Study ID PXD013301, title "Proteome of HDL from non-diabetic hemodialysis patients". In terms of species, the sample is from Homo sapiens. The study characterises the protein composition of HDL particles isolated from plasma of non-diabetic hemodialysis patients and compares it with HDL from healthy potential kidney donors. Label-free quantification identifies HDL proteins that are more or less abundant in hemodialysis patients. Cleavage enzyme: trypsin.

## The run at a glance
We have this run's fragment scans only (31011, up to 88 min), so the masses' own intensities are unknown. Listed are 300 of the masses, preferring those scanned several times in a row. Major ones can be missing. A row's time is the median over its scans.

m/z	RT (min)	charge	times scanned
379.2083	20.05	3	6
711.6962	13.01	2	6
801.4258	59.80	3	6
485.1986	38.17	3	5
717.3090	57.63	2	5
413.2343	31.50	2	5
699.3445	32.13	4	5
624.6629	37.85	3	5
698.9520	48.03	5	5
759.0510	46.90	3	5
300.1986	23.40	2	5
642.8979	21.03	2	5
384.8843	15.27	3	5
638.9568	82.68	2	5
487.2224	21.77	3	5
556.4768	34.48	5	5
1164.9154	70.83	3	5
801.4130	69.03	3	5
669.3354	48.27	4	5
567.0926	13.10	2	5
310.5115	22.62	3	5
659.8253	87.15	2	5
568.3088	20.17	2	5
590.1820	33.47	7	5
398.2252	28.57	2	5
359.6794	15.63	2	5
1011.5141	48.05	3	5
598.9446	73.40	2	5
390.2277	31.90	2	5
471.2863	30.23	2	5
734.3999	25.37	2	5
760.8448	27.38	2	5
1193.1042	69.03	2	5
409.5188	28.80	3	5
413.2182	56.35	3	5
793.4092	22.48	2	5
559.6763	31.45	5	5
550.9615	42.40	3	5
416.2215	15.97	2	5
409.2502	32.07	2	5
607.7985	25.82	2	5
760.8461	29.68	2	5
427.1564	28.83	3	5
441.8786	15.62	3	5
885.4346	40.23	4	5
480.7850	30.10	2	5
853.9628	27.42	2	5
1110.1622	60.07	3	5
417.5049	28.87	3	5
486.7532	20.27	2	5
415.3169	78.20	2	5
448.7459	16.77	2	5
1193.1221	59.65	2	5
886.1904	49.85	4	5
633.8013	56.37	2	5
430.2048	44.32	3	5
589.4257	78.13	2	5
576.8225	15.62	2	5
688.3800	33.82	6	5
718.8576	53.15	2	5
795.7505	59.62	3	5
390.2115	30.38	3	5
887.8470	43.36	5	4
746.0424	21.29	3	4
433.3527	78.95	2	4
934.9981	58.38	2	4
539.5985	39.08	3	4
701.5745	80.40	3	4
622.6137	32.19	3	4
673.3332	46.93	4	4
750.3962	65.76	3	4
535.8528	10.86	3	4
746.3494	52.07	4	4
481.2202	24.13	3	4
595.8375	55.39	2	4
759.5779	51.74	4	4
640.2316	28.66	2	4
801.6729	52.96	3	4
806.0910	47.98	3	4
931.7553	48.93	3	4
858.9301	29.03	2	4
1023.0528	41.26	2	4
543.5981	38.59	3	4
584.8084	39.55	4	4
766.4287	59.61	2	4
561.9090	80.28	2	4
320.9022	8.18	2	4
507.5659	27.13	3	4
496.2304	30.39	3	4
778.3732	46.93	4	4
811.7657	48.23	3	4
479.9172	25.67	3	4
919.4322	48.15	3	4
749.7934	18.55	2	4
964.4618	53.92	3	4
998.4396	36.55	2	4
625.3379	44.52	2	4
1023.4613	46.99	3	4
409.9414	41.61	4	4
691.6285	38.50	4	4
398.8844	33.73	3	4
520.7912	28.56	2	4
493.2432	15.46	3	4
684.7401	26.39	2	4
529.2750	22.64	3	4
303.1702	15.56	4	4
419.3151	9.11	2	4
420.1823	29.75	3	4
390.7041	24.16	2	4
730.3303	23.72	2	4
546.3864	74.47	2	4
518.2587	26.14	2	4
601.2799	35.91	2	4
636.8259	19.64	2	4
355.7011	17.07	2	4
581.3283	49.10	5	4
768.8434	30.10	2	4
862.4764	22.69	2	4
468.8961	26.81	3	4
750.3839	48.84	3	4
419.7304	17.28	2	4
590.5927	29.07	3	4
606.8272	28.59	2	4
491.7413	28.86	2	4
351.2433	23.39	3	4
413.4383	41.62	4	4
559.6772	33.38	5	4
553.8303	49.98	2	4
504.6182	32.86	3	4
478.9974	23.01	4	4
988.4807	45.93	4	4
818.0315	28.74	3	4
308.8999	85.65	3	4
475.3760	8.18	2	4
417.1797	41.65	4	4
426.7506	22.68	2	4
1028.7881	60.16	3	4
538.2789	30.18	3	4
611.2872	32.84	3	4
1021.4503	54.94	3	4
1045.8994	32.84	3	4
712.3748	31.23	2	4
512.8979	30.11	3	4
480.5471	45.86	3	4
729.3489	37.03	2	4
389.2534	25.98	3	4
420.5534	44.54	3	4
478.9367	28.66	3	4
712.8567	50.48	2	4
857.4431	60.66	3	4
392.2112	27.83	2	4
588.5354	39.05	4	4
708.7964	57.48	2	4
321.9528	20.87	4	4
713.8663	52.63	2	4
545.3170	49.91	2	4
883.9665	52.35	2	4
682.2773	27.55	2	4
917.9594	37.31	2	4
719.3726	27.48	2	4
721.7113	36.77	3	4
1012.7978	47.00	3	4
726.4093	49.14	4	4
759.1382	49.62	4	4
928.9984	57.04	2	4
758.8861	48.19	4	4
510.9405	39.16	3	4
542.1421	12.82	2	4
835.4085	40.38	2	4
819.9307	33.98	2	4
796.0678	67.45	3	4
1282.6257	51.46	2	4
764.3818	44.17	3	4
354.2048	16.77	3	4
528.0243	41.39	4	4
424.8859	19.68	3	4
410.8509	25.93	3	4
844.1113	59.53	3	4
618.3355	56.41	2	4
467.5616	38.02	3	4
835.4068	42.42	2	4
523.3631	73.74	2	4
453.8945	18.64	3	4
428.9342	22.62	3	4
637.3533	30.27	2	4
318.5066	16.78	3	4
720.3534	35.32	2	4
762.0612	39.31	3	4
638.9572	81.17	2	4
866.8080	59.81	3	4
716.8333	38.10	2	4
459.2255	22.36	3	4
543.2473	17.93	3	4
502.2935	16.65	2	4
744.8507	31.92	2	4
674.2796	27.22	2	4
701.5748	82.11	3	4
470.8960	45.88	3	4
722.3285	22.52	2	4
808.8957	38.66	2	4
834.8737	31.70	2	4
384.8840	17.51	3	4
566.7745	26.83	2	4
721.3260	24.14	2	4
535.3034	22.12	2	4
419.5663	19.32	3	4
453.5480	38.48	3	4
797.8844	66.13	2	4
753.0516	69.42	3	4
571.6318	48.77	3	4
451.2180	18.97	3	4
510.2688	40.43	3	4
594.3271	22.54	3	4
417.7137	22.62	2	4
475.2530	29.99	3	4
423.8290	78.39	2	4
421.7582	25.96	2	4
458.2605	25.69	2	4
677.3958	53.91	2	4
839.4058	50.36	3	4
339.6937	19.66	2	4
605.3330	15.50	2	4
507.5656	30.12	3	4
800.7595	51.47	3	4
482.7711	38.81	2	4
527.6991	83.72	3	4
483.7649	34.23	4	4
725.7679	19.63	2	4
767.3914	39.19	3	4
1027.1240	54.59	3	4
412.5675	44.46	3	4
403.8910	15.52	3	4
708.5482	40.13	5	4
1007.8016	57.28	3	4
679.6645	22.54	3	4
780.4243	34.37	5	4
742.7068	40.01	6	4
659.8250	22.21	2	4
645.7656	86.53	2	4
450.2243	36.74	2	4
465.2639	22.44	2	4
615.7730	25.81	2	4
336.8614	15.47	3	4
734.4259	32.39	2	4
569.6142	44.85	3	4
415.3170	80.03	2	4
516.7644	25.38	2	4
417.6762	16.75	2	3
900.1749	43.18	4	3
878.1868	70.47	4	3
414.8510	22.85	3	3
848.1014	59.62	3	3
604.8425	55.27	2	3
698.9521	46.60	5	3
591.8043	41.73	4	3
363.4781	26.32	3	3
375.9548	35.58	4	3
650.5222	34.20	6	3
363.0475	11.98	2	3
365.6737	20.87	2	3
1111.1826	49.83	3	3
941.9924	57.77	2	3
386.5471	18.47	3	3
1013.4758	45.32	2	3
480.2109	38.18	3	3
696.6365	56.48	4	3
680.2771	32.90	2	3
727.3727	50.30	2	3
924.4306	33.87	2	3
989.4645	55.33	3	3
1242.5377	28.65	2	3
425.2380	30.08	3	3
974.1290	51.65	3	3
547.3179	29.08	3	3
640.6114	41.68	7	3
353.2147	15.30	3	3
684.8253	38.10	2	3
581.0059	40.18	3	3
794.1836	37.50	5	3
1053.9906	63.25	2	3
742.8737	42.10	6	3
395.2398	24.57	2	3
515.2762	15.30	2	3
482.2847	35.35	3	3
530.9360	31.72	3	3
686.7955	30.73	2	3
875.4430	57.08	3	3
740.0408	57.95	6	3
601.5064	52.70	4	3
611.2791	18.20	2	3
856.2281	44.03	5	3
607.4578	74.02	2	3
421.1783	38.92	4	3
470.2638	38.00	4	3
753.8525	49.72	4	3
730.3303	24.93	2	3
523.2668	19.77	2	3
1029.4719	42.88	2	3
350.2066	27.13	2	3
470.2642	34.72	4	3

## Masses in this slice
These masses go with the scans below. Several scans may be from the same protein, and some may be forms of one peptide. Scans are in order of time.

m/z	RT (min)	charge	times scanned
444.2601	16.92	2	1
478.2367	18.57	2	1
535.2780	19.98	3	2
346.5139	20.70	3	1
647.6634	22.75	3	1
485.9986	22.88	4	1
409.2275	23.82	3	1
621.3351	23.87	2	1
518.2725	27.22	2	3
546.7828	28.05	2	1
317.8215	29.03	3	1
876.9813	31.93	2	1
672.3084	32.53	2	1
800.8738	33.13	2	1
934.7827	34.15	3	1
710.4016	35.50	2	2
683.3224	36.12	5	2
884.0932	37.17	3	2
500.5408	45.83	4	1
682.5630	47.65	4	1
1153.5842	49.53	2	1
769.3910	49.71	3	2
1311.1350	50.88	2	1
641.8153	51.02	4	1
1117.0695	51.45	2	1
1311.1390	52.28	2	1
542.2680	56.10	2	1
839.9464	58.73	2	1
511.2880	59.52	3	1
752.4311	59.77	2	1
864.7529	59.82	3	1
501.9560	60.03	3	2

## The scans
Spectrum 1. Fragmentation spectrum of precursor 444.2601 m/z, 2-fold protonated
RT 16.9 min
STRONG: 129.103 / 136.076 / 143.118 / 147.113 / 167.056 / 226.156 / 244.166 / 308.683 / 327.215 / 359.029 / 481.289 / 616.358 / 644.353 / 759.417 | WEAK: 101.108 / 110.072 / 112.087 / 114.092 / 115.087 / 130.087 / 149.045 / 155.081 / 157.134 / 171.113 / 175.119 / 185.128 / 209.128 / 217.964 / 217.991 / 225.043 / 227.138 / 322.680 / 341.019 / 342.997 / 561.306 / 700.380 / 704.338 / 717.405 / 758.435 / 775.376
Explained peaks:
  147.113 y1+ +K
  244.166 y2+ +P
  561.306 y5+ +PGY
  717.405 y6+ +R
  171.113 b2+ +AV
  327.215 b3+ +R
  481.289 b5+ +PG
  644.353 b6+ +Y
  322.680 b6++
  129.103 y1-H2O+
  130.087 y1-NH3+
  226.156 y2-H2O+
  227.138 y2-NH3+
  700.380 y6-NH3+
  143.118 a2+
  616.358 a6+
  155.081 internal PG
  101.108 imm K
  112.087 imm R-NH3
  136.076 imm Y
Proposed sequence: AVRPGYPK
Probability: 99%
Protein: Vitronectin (VTN, P04004)

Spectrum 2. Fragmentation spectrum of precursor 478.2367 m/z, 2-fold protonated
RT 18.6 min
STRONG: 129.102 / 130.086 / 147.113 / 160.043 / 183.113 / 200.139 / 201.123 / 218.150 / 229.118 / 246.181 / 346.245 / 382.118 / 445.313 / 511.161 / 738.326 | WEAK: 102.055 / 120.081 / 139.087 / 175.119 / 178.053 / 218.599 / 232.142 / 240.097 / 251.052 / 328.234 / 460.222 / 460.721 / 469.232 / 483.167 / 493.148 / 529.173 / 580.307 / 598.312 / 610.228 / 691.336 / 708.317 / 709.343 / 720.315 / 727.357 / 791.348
Explained peaks:
  147.113 y1+ +K
  218.150 y2+ +A
  346.245 y3+ +K
  445.313 y4+ +V
  598.312 y5+ +E[Cation:Al]
  727.357 y6+ +E
  229.118 b2+ +LD
  511.161 b4+ +EE[Cation:Al]
  610.228 b5+ +V
  738.326 b6+ +K
  129.102 y1-H2O+
  130.086 y1-NH3+
  200.139 y2-H2O+
  328.234 y3-H2O+
  580.307 y5-H2O+
  709.343 y6-H2O+
  493.148 b4-H2O+
  720.315 b6-H2O+
  791.348 b7-H2O+
  201.123 a2+
  483.167 a4+
  469.232 p-H2O++
  382.118 internal EE[Cation:Al]V
  102.055 imm E
Proposed sequence: LDEEVKAK with an aluminium ion in place of three protons (+23.958 Da); the site is not settled
Probability: 90%
Protein: Solute carrier family 2, facilitated glucose transporter member 2 (SLC2A2, P11168)

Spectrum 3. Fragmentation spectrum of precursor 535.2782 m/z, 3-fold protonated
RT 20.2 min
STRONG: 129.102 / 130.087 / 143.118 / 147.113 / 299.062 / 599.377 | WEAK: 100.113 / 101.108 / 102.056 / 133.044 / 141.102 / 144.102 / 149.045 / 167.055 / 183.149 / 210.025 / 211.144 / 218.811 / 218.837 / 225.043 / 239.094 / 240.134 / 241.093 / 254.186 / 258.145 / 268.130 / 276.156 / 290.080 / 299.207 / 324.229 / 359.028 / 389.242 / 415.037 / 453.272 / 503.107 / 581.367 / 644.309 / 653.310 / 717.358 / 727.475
Explained peaks:
  147.113 y1+ +K
  276.156 y2+ +E
  389.242 y3+ +L
  599.377 y5+ +PL
  727.475 y6+ +K
  653.310 y10++
  717.358 y11++ +K
  299.207 b2+ +[Carbamidomethyl]-LK
  129.102 y1-H2O+
  130.087 y1-NH3+
  258.145 y2-H2O+
  581.367 y5-H2O+
  644.309 y10-H2O++
  141.102 b2-H2O++
  143.118 a1+
  183.149 internal PL-CO
  211.144 internal PL
  290.080 internal EC[Carbamidomethyl]
  324.229 internal PLL
  453.272 internal PLLE
  101.108 imm K
  102.056 imm E
  133.044 imm C(cam)
Proposed sequence: [Carbamidomethyl]-LKEC[Carbamidomethyl]C[Carbamidomethyl]EKPLLEK
Probability: 85%
Protein: Albumin (ALB, P02768)

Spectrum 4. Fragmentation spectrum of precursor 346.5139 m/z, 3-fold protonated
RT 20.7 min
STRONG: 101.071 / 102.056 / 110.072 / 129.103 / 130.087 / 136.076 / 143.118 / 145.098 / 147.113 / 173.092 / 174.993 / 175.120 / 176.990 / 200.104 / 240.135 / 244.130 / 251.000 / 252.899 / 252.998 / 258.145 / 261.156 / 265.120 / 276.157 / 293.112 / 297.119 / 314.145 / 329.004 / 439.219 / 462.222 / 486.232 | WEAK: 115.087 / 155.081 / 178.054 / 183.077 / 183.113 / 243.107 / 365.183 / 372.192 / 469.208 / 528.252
Explained peaks:
  147.113 y1+ +K
  276.157 y2+ +E
  439.219 y3+ +Y
  173.092 b2+ +TA
  244.130 b3+ +A
  372.192 b4+ +Q
  486.232 b5+ +N
  129.103 y1-H2O+
  130.087 y1-NH3+
  258.145 y2-H2O+
  155.081 b2-H2O+
  469.208 b5-NH3+
  145.098 a2+
  200.104 internal AQ
  243.107 internal QN
  265.120 internal YE-CO
  293.112 internal YE
  314.145 internal AQN
  101.071 imm Q
  102.056 imm E
  136.076 imm Y
Proposed sequence: TAAQNLYEK
Probability: 99%
Protein: Apolipoprotein C-II (APOC2, P02655)

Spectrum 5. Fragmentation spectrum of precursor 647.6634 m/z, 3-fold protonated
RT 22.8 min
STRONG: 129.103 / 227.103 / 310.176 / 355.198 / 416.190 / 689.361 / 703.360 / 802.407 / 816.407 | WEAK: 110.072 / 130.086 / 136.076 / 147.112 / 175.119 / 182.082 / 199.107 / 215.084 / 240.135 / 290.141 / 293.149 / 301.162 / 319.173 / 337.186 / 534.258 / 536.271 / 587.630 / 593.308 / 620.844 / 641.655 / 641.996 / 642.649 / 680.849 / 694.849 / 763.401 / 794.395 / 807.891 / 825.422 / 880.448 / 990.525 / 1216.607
Explained peaks:
  182.082 y1+ +Y
  310.176 y2+ +K
  536.271 y4+ +PE
  763.401 y13++
  301.162 b3+ +SGR
  416.190 b4+ +D
  534.258 b9++
  703.360 b13++
  816.407 b15++ +PE
  880.448 b16++ +K
  293.149 y2-NH3+
  694.849 b13-NH3++
  807.891 b15-NH3++
  641.655 p-H2O+++
  199.107 internal PE-CO
  227.103 internal PE
  337.186 internal PEK-H2O
  355.198 internal PEK
  110.072 imm H
  136.076 imm Y
Proposed sequence: SGRDPNHFRPAGLPEKY
Probability: 90%
Protein: Serum amyloid A-2 protein (SAA2, P0DJI9)

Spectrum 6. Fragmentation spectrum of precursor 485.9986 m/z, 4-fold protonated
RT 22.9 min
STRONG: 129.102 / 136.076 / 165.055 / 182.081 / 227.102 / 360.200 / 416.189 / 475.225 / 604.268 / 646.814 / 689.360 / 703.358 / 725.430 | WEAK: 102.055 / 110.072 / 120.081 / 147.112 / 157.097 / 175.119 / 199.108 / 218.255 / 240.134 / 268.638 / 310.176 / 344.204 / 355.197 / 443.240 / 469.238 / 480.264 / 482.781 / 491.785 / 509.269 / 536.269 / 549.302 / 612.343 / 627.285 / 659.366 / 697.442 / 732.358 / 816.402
Same neutral mass as scan 5, at another charge and at about the same time. Shared peaks include scan 5's b4+, b13++, b15++, y1+, y2+ and y4+.
Explained peaks:
  182.081 y1+ +Y
  310.176 y2+ +K
  536.269 y4+ +PE
  268.638 y4++
  509.269 y13+++
  416.189 b4+
  627.285 b6+ +PN
  646.814 b12++
  703.358 b13++ +L
  469.238 b13+++
  816.402 b15++ +PE
  355.197 internal PEK
  102.055 imm E
  110.072 imm H
  120.081 imm F
  136.076 imm Y
Proposed sequence: SGRDPNHFRPAGLPEKY
Probability: 90%
Protein: Serum amyloid A-2 protein (SAA2, P0DJI9)

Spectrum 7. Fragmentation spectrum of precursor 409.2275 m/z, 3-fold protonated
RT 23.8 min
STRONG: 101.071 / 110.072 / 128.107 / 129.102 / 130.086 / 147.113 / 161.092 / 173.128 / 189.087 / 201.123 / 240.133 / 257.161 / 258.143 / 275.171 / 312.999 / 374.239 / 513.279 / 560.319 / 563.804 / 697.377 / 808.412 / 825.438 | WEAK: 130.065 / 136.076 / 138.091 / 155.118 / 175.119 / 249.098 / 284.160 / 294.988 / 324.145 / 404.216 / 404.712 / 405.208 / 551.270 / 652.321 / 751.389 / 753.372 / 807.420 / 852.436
Explained peaks:
  147.113 y1+ +K
  275.171 y2+ +Q
  138.091 y2++
  374.239 y3+ +V
  560.319 y4+ +W
  697.377 y5+ +H
  825.438 y6+ +Q
  513.279 y8++ +SI
  563.804 y9++ +T
  201.123 b2+ +VT
  852.436 b7+
  129.102 y1-H2O+
  130.086 y1-NH3+
  257.161 y2-H2O+
  258.143 y2-NH3+
  808.412 y6-NH3+
  404.712 y6-NH3++
  173.128 a2+
  161.092 internal TS-CO
  189.087 internal TS
  324.145 internal HW
  551.270 internal QHWV
  101.071 imm Q
  110.072 imm H
Proposed sequence: VTSIQHWVQK
Probability: 99%
Protein: Haptoglobin-related protein (HPR, P00739)

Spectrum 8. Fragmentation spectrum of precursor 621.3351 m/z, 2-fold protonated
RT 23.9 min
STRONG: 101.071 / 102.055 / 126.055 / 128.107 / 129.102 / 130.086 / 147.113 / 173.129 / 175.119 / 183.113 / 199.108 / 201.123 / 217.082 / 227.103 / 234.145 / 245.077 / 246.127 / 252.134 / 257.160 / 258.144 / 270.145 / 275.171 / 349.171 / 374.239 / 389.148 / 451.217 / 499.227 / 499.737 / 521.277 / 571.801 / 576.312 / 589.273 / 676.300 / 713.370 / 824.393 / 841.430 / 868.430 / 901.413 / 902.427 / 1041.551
Against scan 7, the neutral mass is about 15.99 Da heavier. The peaks in common include scan 7's b2+, y1+, y2+ and y3+. Shifted by that mass, divided by the ion's charge: that scan's b7+ to 868.430, y4+ to 576.312, y5+ to 713.370, y6+ to 841.430, y8++ to 521.277.
Explained peaks:
  147.113 y1+ +K
  275.171 y2+ +Q
  374.239 y3+ +V
  576.312 y4+ +W[Oxidation]
  713.370 y5+ +H
  841.430 y6+ +Q
  1041.551 y8+ +SI
  521.277 y8++
  571.801 y9++ +T
  201.123 b2+ +VT
  868.430 b7+
  129.102 y1-H2O+
  130.086 y1-NH3+
  257.160 y2-H2O+
  258.144 y2-NH3+
  183.113 b2-H2O+
  270.145 b3-H2O+
  173.129 a2+
  101.071 imm Q
Proposed sequence: VTSIQHW[Oxidation]VQK
Probability: 90%
Protein: Haptoglobin-related protein (HPR, P00739)

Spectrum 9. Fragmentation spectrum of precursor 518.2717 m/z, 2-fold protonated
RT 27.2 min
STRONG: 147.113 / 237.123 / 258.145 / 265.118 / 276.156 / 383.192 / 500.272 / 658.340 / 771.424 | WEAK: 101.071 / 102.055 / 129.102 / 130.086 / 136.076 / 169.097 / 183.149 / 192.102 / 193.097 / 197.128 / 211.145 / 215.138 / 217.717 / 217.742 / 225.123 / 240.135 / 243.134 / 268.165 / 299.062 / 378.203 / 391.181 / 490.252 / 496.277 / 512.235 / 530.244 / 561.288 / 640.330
Explained peaks:
  147.113 y1+ +K
  276.156 y2+ +E
  391.181 y3+ +D
  490.252 y4+ +V
  561.288 y5+ +A
  658.340 y6+ +P
  771.424 y7+ +L
  265.118 b2+ +TY
  378.203 b3+ +L
  129.102 y1-H2O+
  130.086 y1-NH3+
  258.145 y2-H2O+
  640.330 y6-H2O+
  237.123 a2+
  169.097 internal PA
  183.149 internal LP-CO
  211.145 internal LP
  268.165 internal PAV
  383.192 internal PAVD
  512.235 internal PAVDE
  102.055 imm E
  136.076 imm Y
Proposed sequence: TYLPAVDEK
Probability: 99%
Protein: Apolipoprotein C-II (APOC2, P02655)

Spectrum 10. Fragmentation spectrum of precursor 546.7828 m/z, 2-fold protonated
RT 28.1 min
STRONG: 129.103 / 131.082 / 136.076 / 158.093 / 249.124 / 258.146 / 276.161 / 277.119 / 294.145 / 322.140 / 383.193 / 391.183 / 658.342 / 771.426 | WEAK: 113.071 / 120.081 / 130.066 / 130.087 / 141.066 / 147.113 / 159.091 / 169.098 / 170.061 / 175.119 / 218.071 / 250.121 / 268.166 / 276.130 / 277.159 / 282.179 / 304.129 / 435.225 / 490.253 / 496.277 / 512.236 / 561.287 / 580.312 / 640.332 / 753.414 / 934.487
Relative to scan 9, this peptide measures about 57.02 Da heavier. Shared peaks include that scan's y1+, y3+, y4+, y5+, y6+ and y7+. Shifted by that mass: that scan's b2+ to 322.140, b3+ to 435.225.
Explained peaks:
  147.113 y1+ +K
  391.183 y3+ +DE
  490.253 y4+ +V
  561.287 y5+ +A
  658.342 y6+ +P
  771.426 y7+ +L
  934.487 y8+ +Y
  322.140 b2+ +[Carbamidomethyl]-TY
  435.225 b3+ +L
  129.103 y1-H2O+
  130.087 y1-NH3+
  258.146 y2-H2O+
  640.332 y6-H2O+
  753.414 y7-H2O+
  304.129 b2-H2O+
  131.082 a1+
  294.145 a2+
  169.098 internal PA
  268.166 internal PAV
  282.179 internal LPA
  383.193 internal PAVD
  512.236 internal PAVDE
  136.076 imm Y
Proposed sequence: [Carbamidomethyl]-TYLPAVDEK
Probability: 80%
Protein: Apolipoprotein C-II (APOC2, P02655), if the peptide is right

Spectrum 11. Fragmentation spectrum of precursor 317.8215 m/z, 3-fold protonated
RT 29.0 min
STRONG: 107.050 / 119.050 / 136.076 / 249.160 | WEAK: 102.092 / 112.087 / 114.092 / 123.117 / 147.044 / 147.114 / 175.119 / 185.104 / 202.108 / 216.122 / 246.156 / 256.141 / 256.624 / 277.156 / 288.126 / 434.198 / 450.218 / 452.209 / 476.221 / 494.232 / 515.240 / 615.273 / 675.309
Explained peaks:
  175.119 y1+ +R
  246.156 y2+ +A
  256.624 y4++ +E[Cation:Al]I
  675.309 y5+ +Y
  277.156 b2+ +YL
  494.232 y4-H2O+
  249.160 a2+
  112.087 imm R-NH3
  136.076 imm Y
Proposed sequence: YLYEIAR plus an aluminium ion in place of three protons (+23.958 Da), site not determined
Probability: 55%
Protein: Albumin (ALB, P02768), if the peptide is right

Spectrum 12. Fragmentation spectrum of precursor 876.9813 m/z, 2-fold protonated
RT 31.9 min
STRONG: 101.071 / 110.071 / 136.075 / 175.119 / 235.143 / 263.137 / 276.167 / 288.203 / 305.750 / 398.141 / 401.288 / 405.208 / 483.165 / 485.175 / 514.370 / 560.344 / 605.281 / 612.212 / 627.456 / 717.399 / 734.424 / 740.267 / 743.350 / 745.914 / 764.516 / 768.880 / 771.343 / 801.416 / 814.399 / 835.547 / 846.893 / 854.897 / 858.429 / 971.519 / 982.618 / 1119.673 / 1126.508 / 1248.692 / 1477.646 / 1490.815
Explained peaks:
  175.119 y1+ +R
  288.203 y2+ +L
  401.288 y3+ +I
  514.370 y4+ +L
  627.456 y5+ +L
  764.516 y6+ +H
  835.547 y7+ +A
  982.618 y8+ +F
  1119.673 y9+ +H
  560.344 y9++
  717.399 y12++ +GQE
  1490.815 y13+ +G
  745.914 y13++
  263.137 b2+ +YV
  771.343 b7+
  1126.508 b10+ +FAH
  235.143 a2+
  743.350 a7+
  101.071 imm Q
  110.071 imm H
  136.075 imm Y
Proposed sequence: YVGGQEHFAHLLILR
Probability: 99%
Protein: Alpha-1-acid glycoprotein 1 (ORM1, P02763)

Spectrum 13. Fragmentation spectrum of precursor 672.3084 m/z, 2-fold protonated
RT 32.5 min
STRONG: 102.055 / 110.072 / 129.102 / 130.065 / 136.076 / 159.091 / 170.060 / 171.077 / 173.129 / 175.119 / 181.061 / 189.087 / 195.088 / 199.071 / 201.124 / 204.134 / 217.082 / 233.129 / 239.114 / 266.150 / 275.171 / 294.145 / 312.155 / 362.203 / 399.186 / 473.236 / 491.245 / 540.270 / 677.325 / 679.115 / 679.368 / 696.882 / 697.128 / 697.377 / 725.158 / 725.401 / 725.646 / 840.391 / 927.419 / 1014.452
Explained peaks: -
Proposed sequence: not identified

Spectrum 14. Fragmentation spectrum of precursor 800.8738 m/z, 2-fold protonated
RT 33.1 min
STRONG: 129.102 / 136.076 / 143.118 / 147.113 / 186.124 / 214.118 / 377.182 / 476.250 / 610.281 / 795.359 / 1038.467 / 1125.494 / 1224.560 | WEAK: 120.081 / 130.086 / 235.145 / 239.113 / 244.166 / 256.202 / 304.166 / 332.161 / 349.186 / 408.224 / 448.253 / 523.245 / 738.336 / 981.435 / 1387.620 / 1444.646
Explained peaks:
  147.113 y1+ +K
  408.224 y3+ +NF
  523.245 y4+ +D
  610.281 y5+ +S
  738.336 y6+ +Q
  795.359 y7+ +G
  981.435 y8+ +W
  1038.467 y9+ +G
  1125.494 y10+ +S
  1224.560 y11+ +V
  1387.620 y12+ +Y
  1444.646 y13+ +G
  214.118 b2+ +[Carbamidomethyl]-VG
  377.182 b3+ +Y
  476.250 b4+ +V
  130.086 y1-NH3+
  129.102 a1+
  186.124 a2+
  349.186 a3+
  448.253 a4+
  120.081 imm F
  136.076 imm Y
Proposed sequence: [Carbamidomethyl]-VGYVSGWGQSDNFK
Probability: 85%
Protein: Haptoglobin-related protein (HPR, P00739)

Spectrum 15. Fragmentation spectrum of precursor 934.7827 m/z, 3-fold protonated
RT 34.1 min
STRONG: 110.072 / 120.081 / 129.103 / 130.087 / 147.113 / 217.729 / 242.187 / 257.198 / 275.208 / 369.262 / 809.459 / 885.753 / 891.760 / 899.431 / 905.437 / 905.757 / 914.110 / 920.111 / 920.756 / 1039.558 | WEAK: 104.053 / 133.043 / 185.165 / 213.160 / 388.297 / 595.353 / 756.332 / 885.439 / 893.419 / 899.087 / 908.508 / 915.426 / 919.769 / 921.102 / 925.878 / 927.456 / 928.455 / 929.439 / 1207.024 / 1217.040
Explained peaks:
  147.113 y1+ +K
  275.208 y2+ +K
  388.297 y3+ +L
  213.160 b2+ +LV
  369.262 b3+ +R
  595.353 b5+ +PE
  809.459 b7+ +VD
  908.508 b8+ +V
  1039.558 b9+ +M
  129.103 y1-H2O+
  130.087 y1-NH3+
  257.198 y2-H2O+
  185.165 a2+
  104.053 imm M
  110.072 imm H
  120.081 imm F
  133.043 imm C(cam)
Proposed sequence: LVRPEVDVMC[Carbamidomethyl]TAFHDNEETFLKK, carrying an aluminium ion in place of three protons (+23.958 Da) at an undetermined site
Probability: 40%
Protein: Albumin (ALB, P02768), if the peptide is right

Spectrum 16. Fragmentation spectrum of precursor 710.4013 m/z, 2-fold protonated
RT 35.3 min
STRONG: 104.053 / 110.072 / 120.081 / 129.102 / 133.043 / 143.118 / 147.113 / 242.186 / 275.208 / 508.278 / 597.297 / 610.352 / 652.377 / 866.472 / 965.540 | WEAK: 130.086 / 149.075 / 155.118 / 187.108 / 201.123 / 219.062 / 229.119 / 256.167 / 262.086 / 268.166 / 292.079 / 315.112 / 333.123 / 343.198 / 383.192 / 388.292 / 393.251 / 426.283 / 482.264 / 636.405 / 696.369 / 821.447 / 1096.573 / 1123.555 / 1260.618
Explained peaks: -
Proposed sequence: unknown

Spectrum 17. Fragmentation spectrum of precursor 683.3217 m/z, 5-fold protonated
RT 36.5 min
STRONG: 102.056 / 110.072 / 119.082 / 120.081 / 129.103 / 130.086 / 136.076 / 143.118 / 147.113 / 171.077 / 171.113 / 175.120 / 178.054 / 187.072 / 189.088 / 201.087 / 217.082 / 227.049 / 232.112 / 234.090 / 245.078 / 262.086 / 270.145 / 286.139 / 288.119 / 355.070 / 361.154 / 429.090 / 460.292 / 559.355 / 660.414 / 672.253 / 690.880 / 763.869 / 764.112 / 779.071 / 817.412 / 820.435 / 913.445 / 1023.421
Explained peaks:
  175.120 y1+ +R
  460.292 y4+ +ATL
  559.355 y5+ +V
  820.435 y7+ +C[Carbamidomethyl]T
  690.880 y12++
  779.071 y20+++
  817.412 y21+++ +N[Deamidated]
  262.086 b2+ +TC[Carbamidomethyl]
  361.154 b3+ +V
  234.090 a2+
  286.139 internal VAD
  288.119 internal ESA
  102.056 imm E
  110.072 imm H
  120.081 imm F
Proposed sequence: TC[Carbamidomethyl]VADESAEN[Deamidated]C[Carbamidomethyl]DKSLHTLFGDKLC[Carbamidomethyl]TVATLR
Probability: 65%
Protein: Albumin (ALB, P02768), if the peptide is right

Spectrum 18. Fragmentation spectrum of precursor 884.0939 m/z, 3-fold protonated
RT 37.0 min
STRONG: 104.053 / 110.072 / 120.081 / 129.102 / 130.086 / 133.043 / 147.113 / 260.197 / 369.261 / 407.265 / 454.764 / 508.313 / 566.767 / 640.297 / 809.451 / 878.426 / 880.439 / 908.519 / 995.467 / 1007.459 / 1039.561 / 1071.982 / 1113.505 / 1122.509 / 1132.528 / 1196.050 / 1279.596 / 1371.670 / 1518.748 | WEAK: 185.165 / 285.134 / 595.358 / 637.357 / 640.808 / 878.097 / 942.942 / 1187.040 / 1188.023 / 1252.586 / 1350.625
Explained peaks:
  147.113 y1+ +K
  260.197 y2+ +L
  407.265 y3+ +F
  508.313 y4+ +T
  637.357 y5+ +E
  880.439 y7+ +NE
  995.467 y8+ +D
  1132.528 y9+ +H
  566.767 y9++
  1279.596 y10+ +F
  640.297 y10++
  1350.625 y11+ +A
  369.261 b3+ +LVR
  595.358 b5+ +PE
  809.451 b7+ +VD
  908.519 b8+ +V
  454.764 b8++
  1039.561 b9+ +M
  1371.670 b12+ +C[Carbamidomethyl]TA
  1518.748 b13+ +F
  942.942 b16++ +HDN
  1007.459 b17++ +E
  1071.982 b18++ +E
  1122.509 b19++ +T
  1196.050 b20++ +F
  1252.586 b21++ +L
  129.102 y1-H2O+
  130.086 y1-NH3+
  1113.505 b19-H2O++
  1187.040 b20-H2O++
  185.165 a2+
  878.097 p-H2O+++
  285.134 internal FH
  104.053 imm M
  110.072 imm H
  120.081 imm F
  133.043 imm C(cam)
  878.426 p-H2O+++ M+1
Proposed sequence: LVRPEVDVMC[Carbamidomethyl]TAFHDNEETFLK
Probability: 99%
Protein: Albumin (ALB, P02768)

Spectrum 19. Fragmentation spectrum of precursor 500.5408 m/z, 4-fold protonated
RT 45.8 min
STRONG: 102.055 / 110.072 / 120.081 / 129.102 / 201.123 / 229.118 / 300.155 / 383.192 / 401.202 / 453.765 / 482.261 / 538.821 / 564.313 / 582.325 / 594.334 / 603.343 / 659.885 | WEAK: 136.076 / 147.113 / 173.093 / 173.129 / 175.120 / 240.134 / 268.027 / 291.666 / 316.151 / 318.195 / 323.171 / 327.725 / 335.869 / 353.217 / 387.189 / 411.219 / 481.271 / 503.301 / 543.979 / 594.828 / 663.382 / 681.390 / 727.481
Explained peaks:
  175.120 y1+ +R
  327.725 y5++
  453.765 y7++ +HD
  503.301 y8++ +V
  335.869 y8+++
  538.821 y9++ +A
  603.343 y10++ +E
  659.885 y11++ +L
  240.134 b2+ +[Gln->pyro-Glu]-QK
  353.217 b3+ +L
  481.271 b4+ +Q
  582.325 b5+ +T
  291.666 b5++
  681.390 b6+ +V
  594.334 y10-H2O++
  594.828 y10-NH3++
  564.313 b5-H2O+
  663.382 b6-H2O+
  173.129 internal TV-CO
  201.123 internal TV
  229.118 internal DL
  300.155 internal EAV
  102.055 imm E
  110.072 imm H
Proposed sequence: [Gln->pyro-Glu]-QKLQTVLEAVHDLLRPR
Probability: 99%
Protein: Beta-parvin (PARVB, Q9HBI1)

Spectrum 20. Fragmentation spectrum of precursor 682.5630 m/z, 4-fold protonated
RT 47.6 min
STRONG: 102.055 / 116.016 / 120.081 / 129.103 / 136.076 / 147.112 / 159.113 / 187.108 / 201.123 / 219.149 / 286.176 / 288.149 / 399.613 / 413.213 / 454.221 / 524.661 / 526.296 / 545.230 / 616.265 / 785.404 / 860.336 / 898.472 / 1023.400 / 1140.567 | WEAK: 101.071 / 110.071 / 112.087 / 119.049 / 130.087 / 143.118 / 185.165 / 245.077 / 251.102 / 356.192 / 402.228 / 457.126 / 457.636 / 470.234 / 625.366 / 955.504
Explained peaks:
  147.112 y1+ +K
  413.213 y3+ +HE
  526.296 y4+ +L
  625.366 y5+ +V
  785.404 y6+ +C[Carbamidomethyl]
  898.472 y7+ +L
  1140.567 y9+ +NQ
  288.149 b2+ +RM
  545.230 b4+ +PC[Carbamidomethyl]
  616.265 b5+ +A
  399.613 b6++ +E[Cation:Fe]
  457.126 b7++ +D
  129.103 y1-H2O+
  130.087 y1-NH3+
  159.113 internal SV-CO
  187.108 internal SV
  201.123 internal LS
  286.176 internal SVV
  356.192 internal LNQ
  101.071 imm Q
  102.055 imm E
  110.071 imm H
  112.087 imm R-NH3
  136.076 imm Y
Proposed sequence: RMPC[Carbamidomethyl]AEDYLSVVLNQLC[Carbamidomethyl]VLHEK plus an iron(III) ion in place of three protons (+52.911 Da), site not determined
Probability: 90%
Protein: Albumin (ALB, P02768)

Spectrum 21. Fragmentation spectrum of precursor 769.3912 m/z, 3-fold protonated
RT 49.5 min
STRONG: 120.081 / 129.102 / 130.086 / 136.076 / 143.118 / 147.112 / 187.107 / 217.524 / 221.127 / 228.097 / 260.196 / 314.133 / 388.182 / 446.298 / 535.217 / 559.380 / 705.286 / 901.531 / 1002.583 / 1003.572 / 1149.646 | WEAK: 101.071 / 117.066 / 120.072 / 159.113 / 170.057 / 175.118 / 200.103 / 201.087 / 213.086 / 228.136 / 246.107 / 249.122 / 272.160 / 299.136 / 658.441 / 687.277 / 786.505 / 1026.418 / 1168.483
Explained peaks:
  147.112 y1+ +K
  260.196 y2+ +L
  446.298 y4+ +SV
  559.380 y5+ +L
  658.441 y6+ +V
  786.505 y7+ +Q
  901.531 y8+ +D
  1002.583 y9+ +T
  1149.646 y10+ +F
  246.107 b2+ +[Carbamidomethyl]-ST
  388.182 b4+ +AA
  535.217 b5+ +M[Oxidation]
  129.102 y1-H2O+
  130.086 y1-NH3+
  228.097 b2-H2O+
  299.136 b3-H2O+
  705.286 b7-H2O+
  1026.418 b10-H2O+
  117.066 a1+
  159.113 internal SV-CO
  187.107 internal SV
  221.127 internal FT-CO
  249.122 internal FT
  272.160 internal TGI
  101.071 imm Q
  120.081 imm F
  136.076 imm Y
Proposed sequence: [Carbamidomethyl]-STAAM[Oxidation]STYTGIFTDQVLSVLK
Probability: 70%
Protein: Apolipoprotein C-II (APOC2, P02655), if the peptide is right

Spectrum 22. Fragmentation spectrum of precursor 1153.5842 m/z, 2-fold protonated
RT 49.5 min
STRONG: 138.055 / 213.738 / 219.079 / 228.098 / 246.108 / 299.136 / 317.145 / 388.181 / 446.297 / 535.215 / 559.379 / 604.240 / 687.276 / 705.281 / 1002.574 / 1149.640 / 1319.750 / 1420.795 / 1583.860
Explained peaks:
  446.297 y4+
  559.379 y5+ +L
  1002.574 y9+
  1149.640 y10+ +F
  1319.750 y12+ +GI
  1420.795 y13+ +T
  1583.860 y14+ +Y
  246.108 b2+ +[Carbamidomethyl]-ST
  317.145 b3+ +A
  388.181 b4+ +A
  535.215 b5+ +M[Oxidation]
  228.098 b2-H2O+
  299.136 b3-H2O+
  604.240 b6-H2O+
  705.281 b7-H2O+
  219.079 internal AM[Oxidation]
Proposed sequence: [Carbamidomethyl]-STAAM[Oxidation]STYTGIFTDQVLSVLK
Probability: 75%
Protein: Apolipoprotein C-II (APOC2, P02655), if the peptide is right

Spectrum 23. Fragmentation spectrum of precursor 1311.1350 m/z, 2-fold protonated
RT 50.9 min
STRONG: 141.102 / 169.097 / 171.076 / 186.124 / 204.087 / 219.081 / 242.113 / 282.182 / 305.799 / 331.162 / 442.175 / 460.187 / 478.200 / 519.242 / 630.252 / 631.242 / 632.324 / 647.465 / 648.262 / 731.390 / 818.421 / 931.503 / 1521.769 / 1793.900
Explained peaks:
  519.242 y4+
  632.324 y5+ +L
  731.390 y6+ +V
  818.421 y7+ +S
  931.503 y8+ +L
  1521.769 y13+
  331.162 b4+
  478.200 b5+ +M[Oxidation]
  171.076 b2-H2O+
  242.113 b3-H2O+
  460.187 b5-H2O+
  648.262 b7-H2O+
  219.081 internal AM[Oxidation]
Proposed sequence: STAAM[Oxidation]STYTGIFTDQVLSVLK[Carbamidomethyl]GEE
Probability: 15%
Next best: STAAM[Oxidation]STYTGIFTDQVLSVLKGE[Carbamidomethyl]E 10%; STAAM[Oxidation]STYTGIFTDQVLSVLKGEE[Carbamidomethyl] 10%
Protein: Apolipoprotein C-II (APOC2, P02655), if the peptide is right

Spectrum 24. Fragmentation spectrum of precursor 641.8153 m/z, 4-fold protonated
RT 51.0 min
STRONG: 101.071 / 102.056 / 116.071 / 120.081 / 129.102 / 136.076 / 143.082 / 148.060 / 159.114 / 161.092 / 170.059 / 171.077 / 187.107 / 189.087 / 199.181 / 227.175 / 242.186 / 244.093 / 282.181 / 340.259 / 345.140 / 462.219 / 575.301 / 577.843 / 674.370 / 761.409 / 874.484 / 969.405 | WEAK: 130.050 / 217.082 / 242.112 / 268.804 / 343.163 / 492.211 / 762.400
Explained peaks:
  148.060 y1+ +E
  462.219 y4+ +KGE
  575.301 y5+ +L
  674.370 y6+ +V
  761.409 y7+ +S
  874.484 y8+ +L
  189.087 b2+ +ST
  130.050 y1-H2O+
  171.077 b2-H2O+
  242.112 b3-H2O+
  969.405 b10-H2O+
  161.092 a2+
  143.082 internal AA
  159.114 internal SV-CO
  187.107 internal SV
  217.082 internal TD
  242.186 internal LK
  244.093 internal DQ
  343.163 internal DQV
  345.140 internal TDQ
  492.211 internal FTDQ
  101.071 imm Q
  102.056 imm E
  120.081 imm F
  136.076 imm Y
Proposed sequence: STAAM[Oxidation]STYTGIFTDQVLSVLKGEE
Probability: 90%
Protein: Apolipoprotein C-II (APOC2, P02655)

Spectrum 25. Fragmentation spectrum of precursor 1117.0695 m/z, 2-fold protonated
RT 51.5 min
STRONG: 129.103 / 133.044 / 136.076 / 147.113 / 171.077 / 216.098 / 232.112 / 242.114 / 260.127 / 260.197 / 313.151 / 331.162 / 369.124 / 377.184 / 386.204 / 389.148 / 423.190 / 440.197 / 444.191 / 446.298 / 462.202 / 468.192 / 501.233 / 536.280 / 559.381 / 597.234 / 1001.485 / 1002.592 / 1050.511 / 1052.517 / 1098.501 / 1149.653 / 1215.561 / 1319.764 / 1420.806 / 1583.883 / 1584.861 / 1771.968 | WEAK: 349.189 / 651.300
Explained peaks:
  147.113 y1+ +K
  260.197 y2+ +L
  446.298 y4+ +SV
  559.381 y5+ +L
  1002.592 y9+
  1149.653 y10+ +F
  1319.764 y12+ +GI
  1420.806 y13+ +T
  1583.883 y14+ +Y
  1771.968 y16+ +ST
  260.127 b3+ +STA
  331.162 b4+ +A
  462.202 b5+ +M
  129.103 y1-H2O+
  171.077 b2-H2O+
  242.114 b3-H2O+
  313.151 b4-H2O+
  444.191 b5-H2O+
  423.190 internal TYTG
  136.076 imm Y
Proposed sequence: STAAMSTYTGIFTDQVLSVLK
Probability: 90%
Protein: Apolipoprotein C-II (APOC2, P02655)

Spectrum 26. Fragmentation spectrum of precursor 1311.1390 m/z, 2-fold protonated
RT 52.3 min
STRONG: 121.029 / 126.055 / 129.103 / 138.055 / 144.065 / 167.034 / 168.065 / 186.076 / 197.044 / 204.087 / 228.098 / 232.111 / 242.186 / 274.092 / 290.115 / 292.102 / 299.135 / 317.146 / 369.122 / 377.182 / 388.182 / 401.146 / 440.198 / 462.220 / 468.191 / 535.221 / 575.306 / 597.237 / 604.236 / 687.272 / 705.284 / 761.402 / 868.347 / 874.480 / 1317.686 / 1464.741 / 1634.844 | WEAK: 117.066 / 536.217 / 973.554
Explained peaks:
  462.220 y4+
  575.306 y5+ +L
  761.402 y7+ +SV
  874.480 y8+ +L
  973.554 y9+ +V
  1317.686 y12+ +TDQ
  1464.741 y13+ +F
  1634.844 y15+ +GI
  317.146 b3+ +[Carbamidomethyl]-STA
  388.182 b4+ +A
  535.221 b5+ +M[Oxidation]
  228.098 b2-H2O+
  299.135 b3-H2O+
  604.236 b6-H2O+
  705.284 b7-H2O+
  868.347 b8-H2O+
  117.066 a1+
  242.186 internal LK
  290.115 internal AAM[Oxidation]
Proposed sequence: [Carbamidomethyl]-STAAM[Oxidation]STYTGIFTDQVLSVLKGEE
Probability: 40%
Protein: Apolipoprotein C-II (APOC2, P02655), if the peptide is right

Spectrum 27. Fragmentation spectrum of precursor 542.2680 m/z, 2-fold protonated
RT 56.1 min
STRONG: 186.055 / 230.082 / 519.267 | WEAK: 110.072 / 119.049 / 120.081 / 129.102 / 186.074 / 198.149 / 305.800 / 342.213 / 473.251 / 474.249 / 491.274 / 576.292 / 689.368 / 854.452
Explained peaks: -
Proposed sequence: no confident match

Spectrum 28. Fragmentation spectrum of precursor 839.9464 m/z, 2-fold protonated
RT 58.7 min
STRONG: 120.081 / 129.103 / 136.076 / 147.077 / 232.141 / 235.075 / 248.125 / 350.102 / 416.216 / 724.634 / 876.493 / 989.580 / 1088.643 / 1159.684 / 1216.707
Explained peaks:
  232.141 y2+ +GR
  876.493 y7+
  989.580 y8+ +I
  1088.643 y9+ +V
  1159.684 y10+ +A
  1216.707 y11+ +G
  235.075 b2+ +M[Oxidation]S
  350.102 b3+ +D
Proposed sequence: M[Oxidation]SDLGAVISLLLW[Dioxidation]GR
Probability: 80%
Protein: Haptoglobin-related protein (HPR, P00739), if the peptide is right

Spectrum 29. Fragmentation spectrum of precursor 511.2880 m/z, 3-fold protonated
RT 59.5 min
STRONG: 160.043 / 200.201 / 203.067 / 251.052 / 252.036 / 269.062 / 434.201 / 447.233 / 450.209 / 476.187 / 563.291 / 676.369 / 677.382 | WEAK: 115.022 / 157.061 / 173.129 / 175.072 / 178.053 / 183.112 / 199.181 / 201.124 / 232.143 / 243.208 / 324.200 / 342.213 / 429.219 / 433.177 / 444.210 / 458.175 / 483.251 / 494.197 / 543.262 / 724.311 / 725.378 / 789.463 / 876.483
Explained peaks:
  232.143 y2+ +GR
  450.209 y3+ +W[Dioxidation]
  563.291 y4+ +L
  676.369 y5+ +L
  789.463 y6+ +L
  876.483 y7+ +S
  203.067 b2+ +SD
  444.210 b5+ +LGA
  433.177 y3-NH3+
  725.378 b8-H2O+
  175.072 a2+
Proposed sequence: SDLGAVISLLLW[Dioxidation]GR
Probability: 90%
Protein: Haptoglobin-related protein (HPR, P00739)

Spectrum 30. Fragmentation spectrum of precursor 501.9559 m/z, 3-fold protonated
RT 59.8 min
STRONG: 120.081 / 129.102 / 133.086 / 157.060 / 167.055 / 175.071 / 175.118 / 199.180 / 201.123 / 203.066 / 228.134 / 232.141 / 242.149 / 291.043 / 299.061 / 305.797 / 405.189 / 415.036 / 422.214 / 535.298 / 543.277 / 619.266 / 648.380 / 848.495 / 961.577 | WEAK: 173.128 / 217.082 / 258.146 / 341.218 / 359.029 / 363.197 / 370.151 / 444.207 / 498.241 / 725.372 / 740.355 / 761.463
Against scan 29, this peptide measures about 28.00 Da lighter. Recurring here: scan 29's b2+, b5+ and y2+. Shifted by that mass: scan 29's y3+ to 422.214, y4+ to 535.298, y5+ to 648.380, y6+ to 761.463, y7+ to 848.495.
Explained peaks:
  175.118 y1+ +R
  232.141 y2+ +G
  422.214 y3+ +W[Trp->Kynurenin]
  535.298 y4+ +L
  648.380 y5+ +L
  761.463 y6+ +L
  848.495 y7+ +S
  961.577 y8+ +I
  203.066 b2+ +SD
  444.207 b5+ +LGA
  543.277 b6+ +V
  405.189 y3-NH3+
  175.071 a2+
  173.128 internal IS-CO
  201.123 internal IS
  228.134 internal GAV
  242.149 internal LGA
  341.218 internal LGAV
Proposed sequence: SDLGAVISLLLW[Trp->Kynurenin]GR
Probability: 90%
Protein: Haptoglobin-related protein (HPR, P00739)

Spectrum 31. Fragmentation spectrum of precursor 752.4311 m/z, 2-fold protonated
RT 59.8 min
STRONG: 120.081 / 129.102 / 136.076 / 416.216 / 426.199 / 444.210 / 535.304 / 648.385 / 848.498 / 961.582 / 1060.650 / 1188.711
Explained peaks:
  535.304 y4+
  648.385 y5+ +L
  848.498 y7+ +SL
  961.582 y8+ +I
  1060.650 y9+ +V
  1188.711 y11+ +GA
  444.210 b5+
  426.199 b5-H2O+
  416.216 a5+
Proposed sequence: SDLGAVISLLLW[Trp->Kynurenin]GR
Probability: 35%
Protein: Haptoglobin-related protein (HPR, P00739), if the peptide is right

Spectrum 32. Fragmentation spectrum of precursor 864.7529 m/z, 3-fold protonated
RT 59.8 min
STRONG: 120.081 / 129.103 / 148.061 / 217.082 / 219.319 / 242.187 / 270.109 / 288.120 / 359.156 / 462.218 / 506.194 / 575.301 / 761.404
Explained peaks:
  148.061 y1+ +E
  462.218 y4+ +KGE
  575.301 y5+ +L
  761.404 y7+ +SV
  217.082 b2+ +[Formyl]-ST
  288.120 b3+ +A
  359.156 b4+ +A
  506.194 b5+ +M[Oxidation]
  270.109 b3-H2O+
  242.187 internal LK
  120.081 imm F
Proposed sequence: [Formyl]-STAAM[Oxidation]STYTGIFTDQVLSVLKGEE
Probability: 35%
Protein: Apolipoprotein C-II (APOC2, P02655), if the peptide is right

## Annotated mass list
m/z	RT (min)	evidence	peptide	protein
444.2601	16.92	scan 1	AVRPGYPK	VTN
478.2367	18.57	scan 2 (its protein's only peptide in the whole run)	LDEEVKAK and an aluminium ion in place of three protons (+23.958 Da), position not fixed by the fragments	SLC2A2 (rests on one peptide)
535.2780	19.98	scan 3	[Carbamidomethyl]-LKEC[Carbamidomethyl]C[Carbamidomethyl]EKPLLEK	ALB
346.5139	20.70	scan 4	TAAQNLYEK	APOC2
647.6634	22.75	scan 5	SGRDPNHFRPAGLPEKY	SAA2
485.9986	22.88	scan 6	SGRDPNHFRPAGLPEKY	SAA2
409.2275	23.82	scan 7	VTSIQHWVQK	HPR
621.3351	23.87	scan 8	VTSIQHW[Oxidation]VQK	HPR
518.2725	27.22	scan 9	TYLPAVDEK	APOC2
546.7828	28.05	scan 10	[Carbamidomethyl]-TYLPAVDEK (uncertain)	APOC2, if the peptide is right
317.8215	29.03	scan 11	YLYEIAR, carrying an aluminium ion in place of three protons (+23.958 Da) at an undetermined site (uncertain)	ALB, if the peptide is right
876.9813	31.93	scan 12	YVGGQEHFAHLLILR	ORM1
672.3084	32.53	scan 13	unknown	-
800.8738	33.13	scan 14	[Carbamidomethyl]-VGYVSGWGQSDNFK	HPR
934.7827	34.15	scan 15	LVRPEVDVMC[Carbamidomethyl]TAFHDNEETFLKK, carrying an aluminium ion in place of three protons (+23.958 Da) at an undetermined site (only a guess)	ALB, if the peptide is right
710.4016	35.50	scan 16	unknown	-
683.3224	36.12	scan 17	TC[Carbamidomethyl]VADESAEN[Deamidated]C[Carbamidomethyl]DKSLHTLFGDKLC[Carbamidomethyl]TVATLR (uncertain)	ALB, if the peptide is right
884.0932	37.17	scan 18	LVRPEVDVMC[Carbamidomethyl]TAFHDNEETFLK	ALB
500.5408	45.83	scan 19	[Gln->pyro-Glu]-QKLQTVLEAVHDLLRPR	PARVB
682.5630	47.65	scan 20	RMPC[Carbamidomethyl]AEDYLSVVLNQLC[Carbamidomethyl]VLHEK with an iron(III) ion in place of three protons (+52.911 Da); the site is not settled	ALB
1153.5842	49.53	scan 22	[Carbamidomethyl]-STAAM[Oxidation]STYTGIFTDQVLSVLK (uncertain)	APOC2, if the peptide is right
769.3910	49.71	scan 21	[Carbamidomethyl]-STAAM[Oxidation]STYTGIFTDQVLSVLK (uncertain)	APOC2, if the peptide is right
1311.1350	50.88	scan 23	STAAM[Oxidation]STYTGIFTDQVLSVLK[Carbamidomethyl]GEE (only a guess)	APOC2, if the peptide is right
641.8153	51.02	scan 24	STAAM[Oxidation]STYTGIFTDQVLSVLKGEE	APOC2
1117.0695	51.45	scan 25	STAAMSTYTGIFTDQVLSVLK	APOC2
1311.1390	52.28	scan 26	[Carbamidomethyl]-STAAM[Oxidation]STYTGIFTDQVLSVLKGEE (only a guess)	APOC2, if the peptide is right
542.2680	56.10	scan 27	unknown	-
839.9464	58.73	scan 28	M[Oxidation]SDLGAVISLLLW[Dioxidation]GR (uncertain)	HPR, if the peptide is right
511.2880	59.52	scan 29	SDLGAVISLLLW[Dioxidation]GR	HPR
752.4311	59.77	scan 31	SDLGAVISLLLW[Trp->Kynurenin]GR (only a guess)	HPR, if the peptide is right
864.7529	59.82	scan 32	[Formyl]-STAAM[Oxidation]STYTGIFTDQVLSVLKGEE (only a guess)	APOC2, if the peptide is right
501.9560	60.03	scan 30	SDLGAVISLLLW[Trp->Kynurenin]GR	HPR

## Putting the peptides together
- Scans 3, 18 and 20: 3 peptides of Albumin (ALB, P02768). These scans cover residues 139-160, 299-310 and 469-490 of its 609 residues. Scans 11, 15 and 17 may belong here too.
- Scans 4, 9, 24 and 25: 4 peptides of Apolipoprotein C-II (APOC2, P02655). These scans cover residues 53-70 and 78-101 of its 101 residues. Scans 10, 21, 22, 23, 26 and 32 may belong here too.
- Scans 7, 8, 14, 29 and 30: 3 peptides of Haptoglobin-related protein (HPR, P00739). These scans cover residues 2-15, 220-233 and 334-343 of its 348 residues. Scans 28 and 31 may belong here too.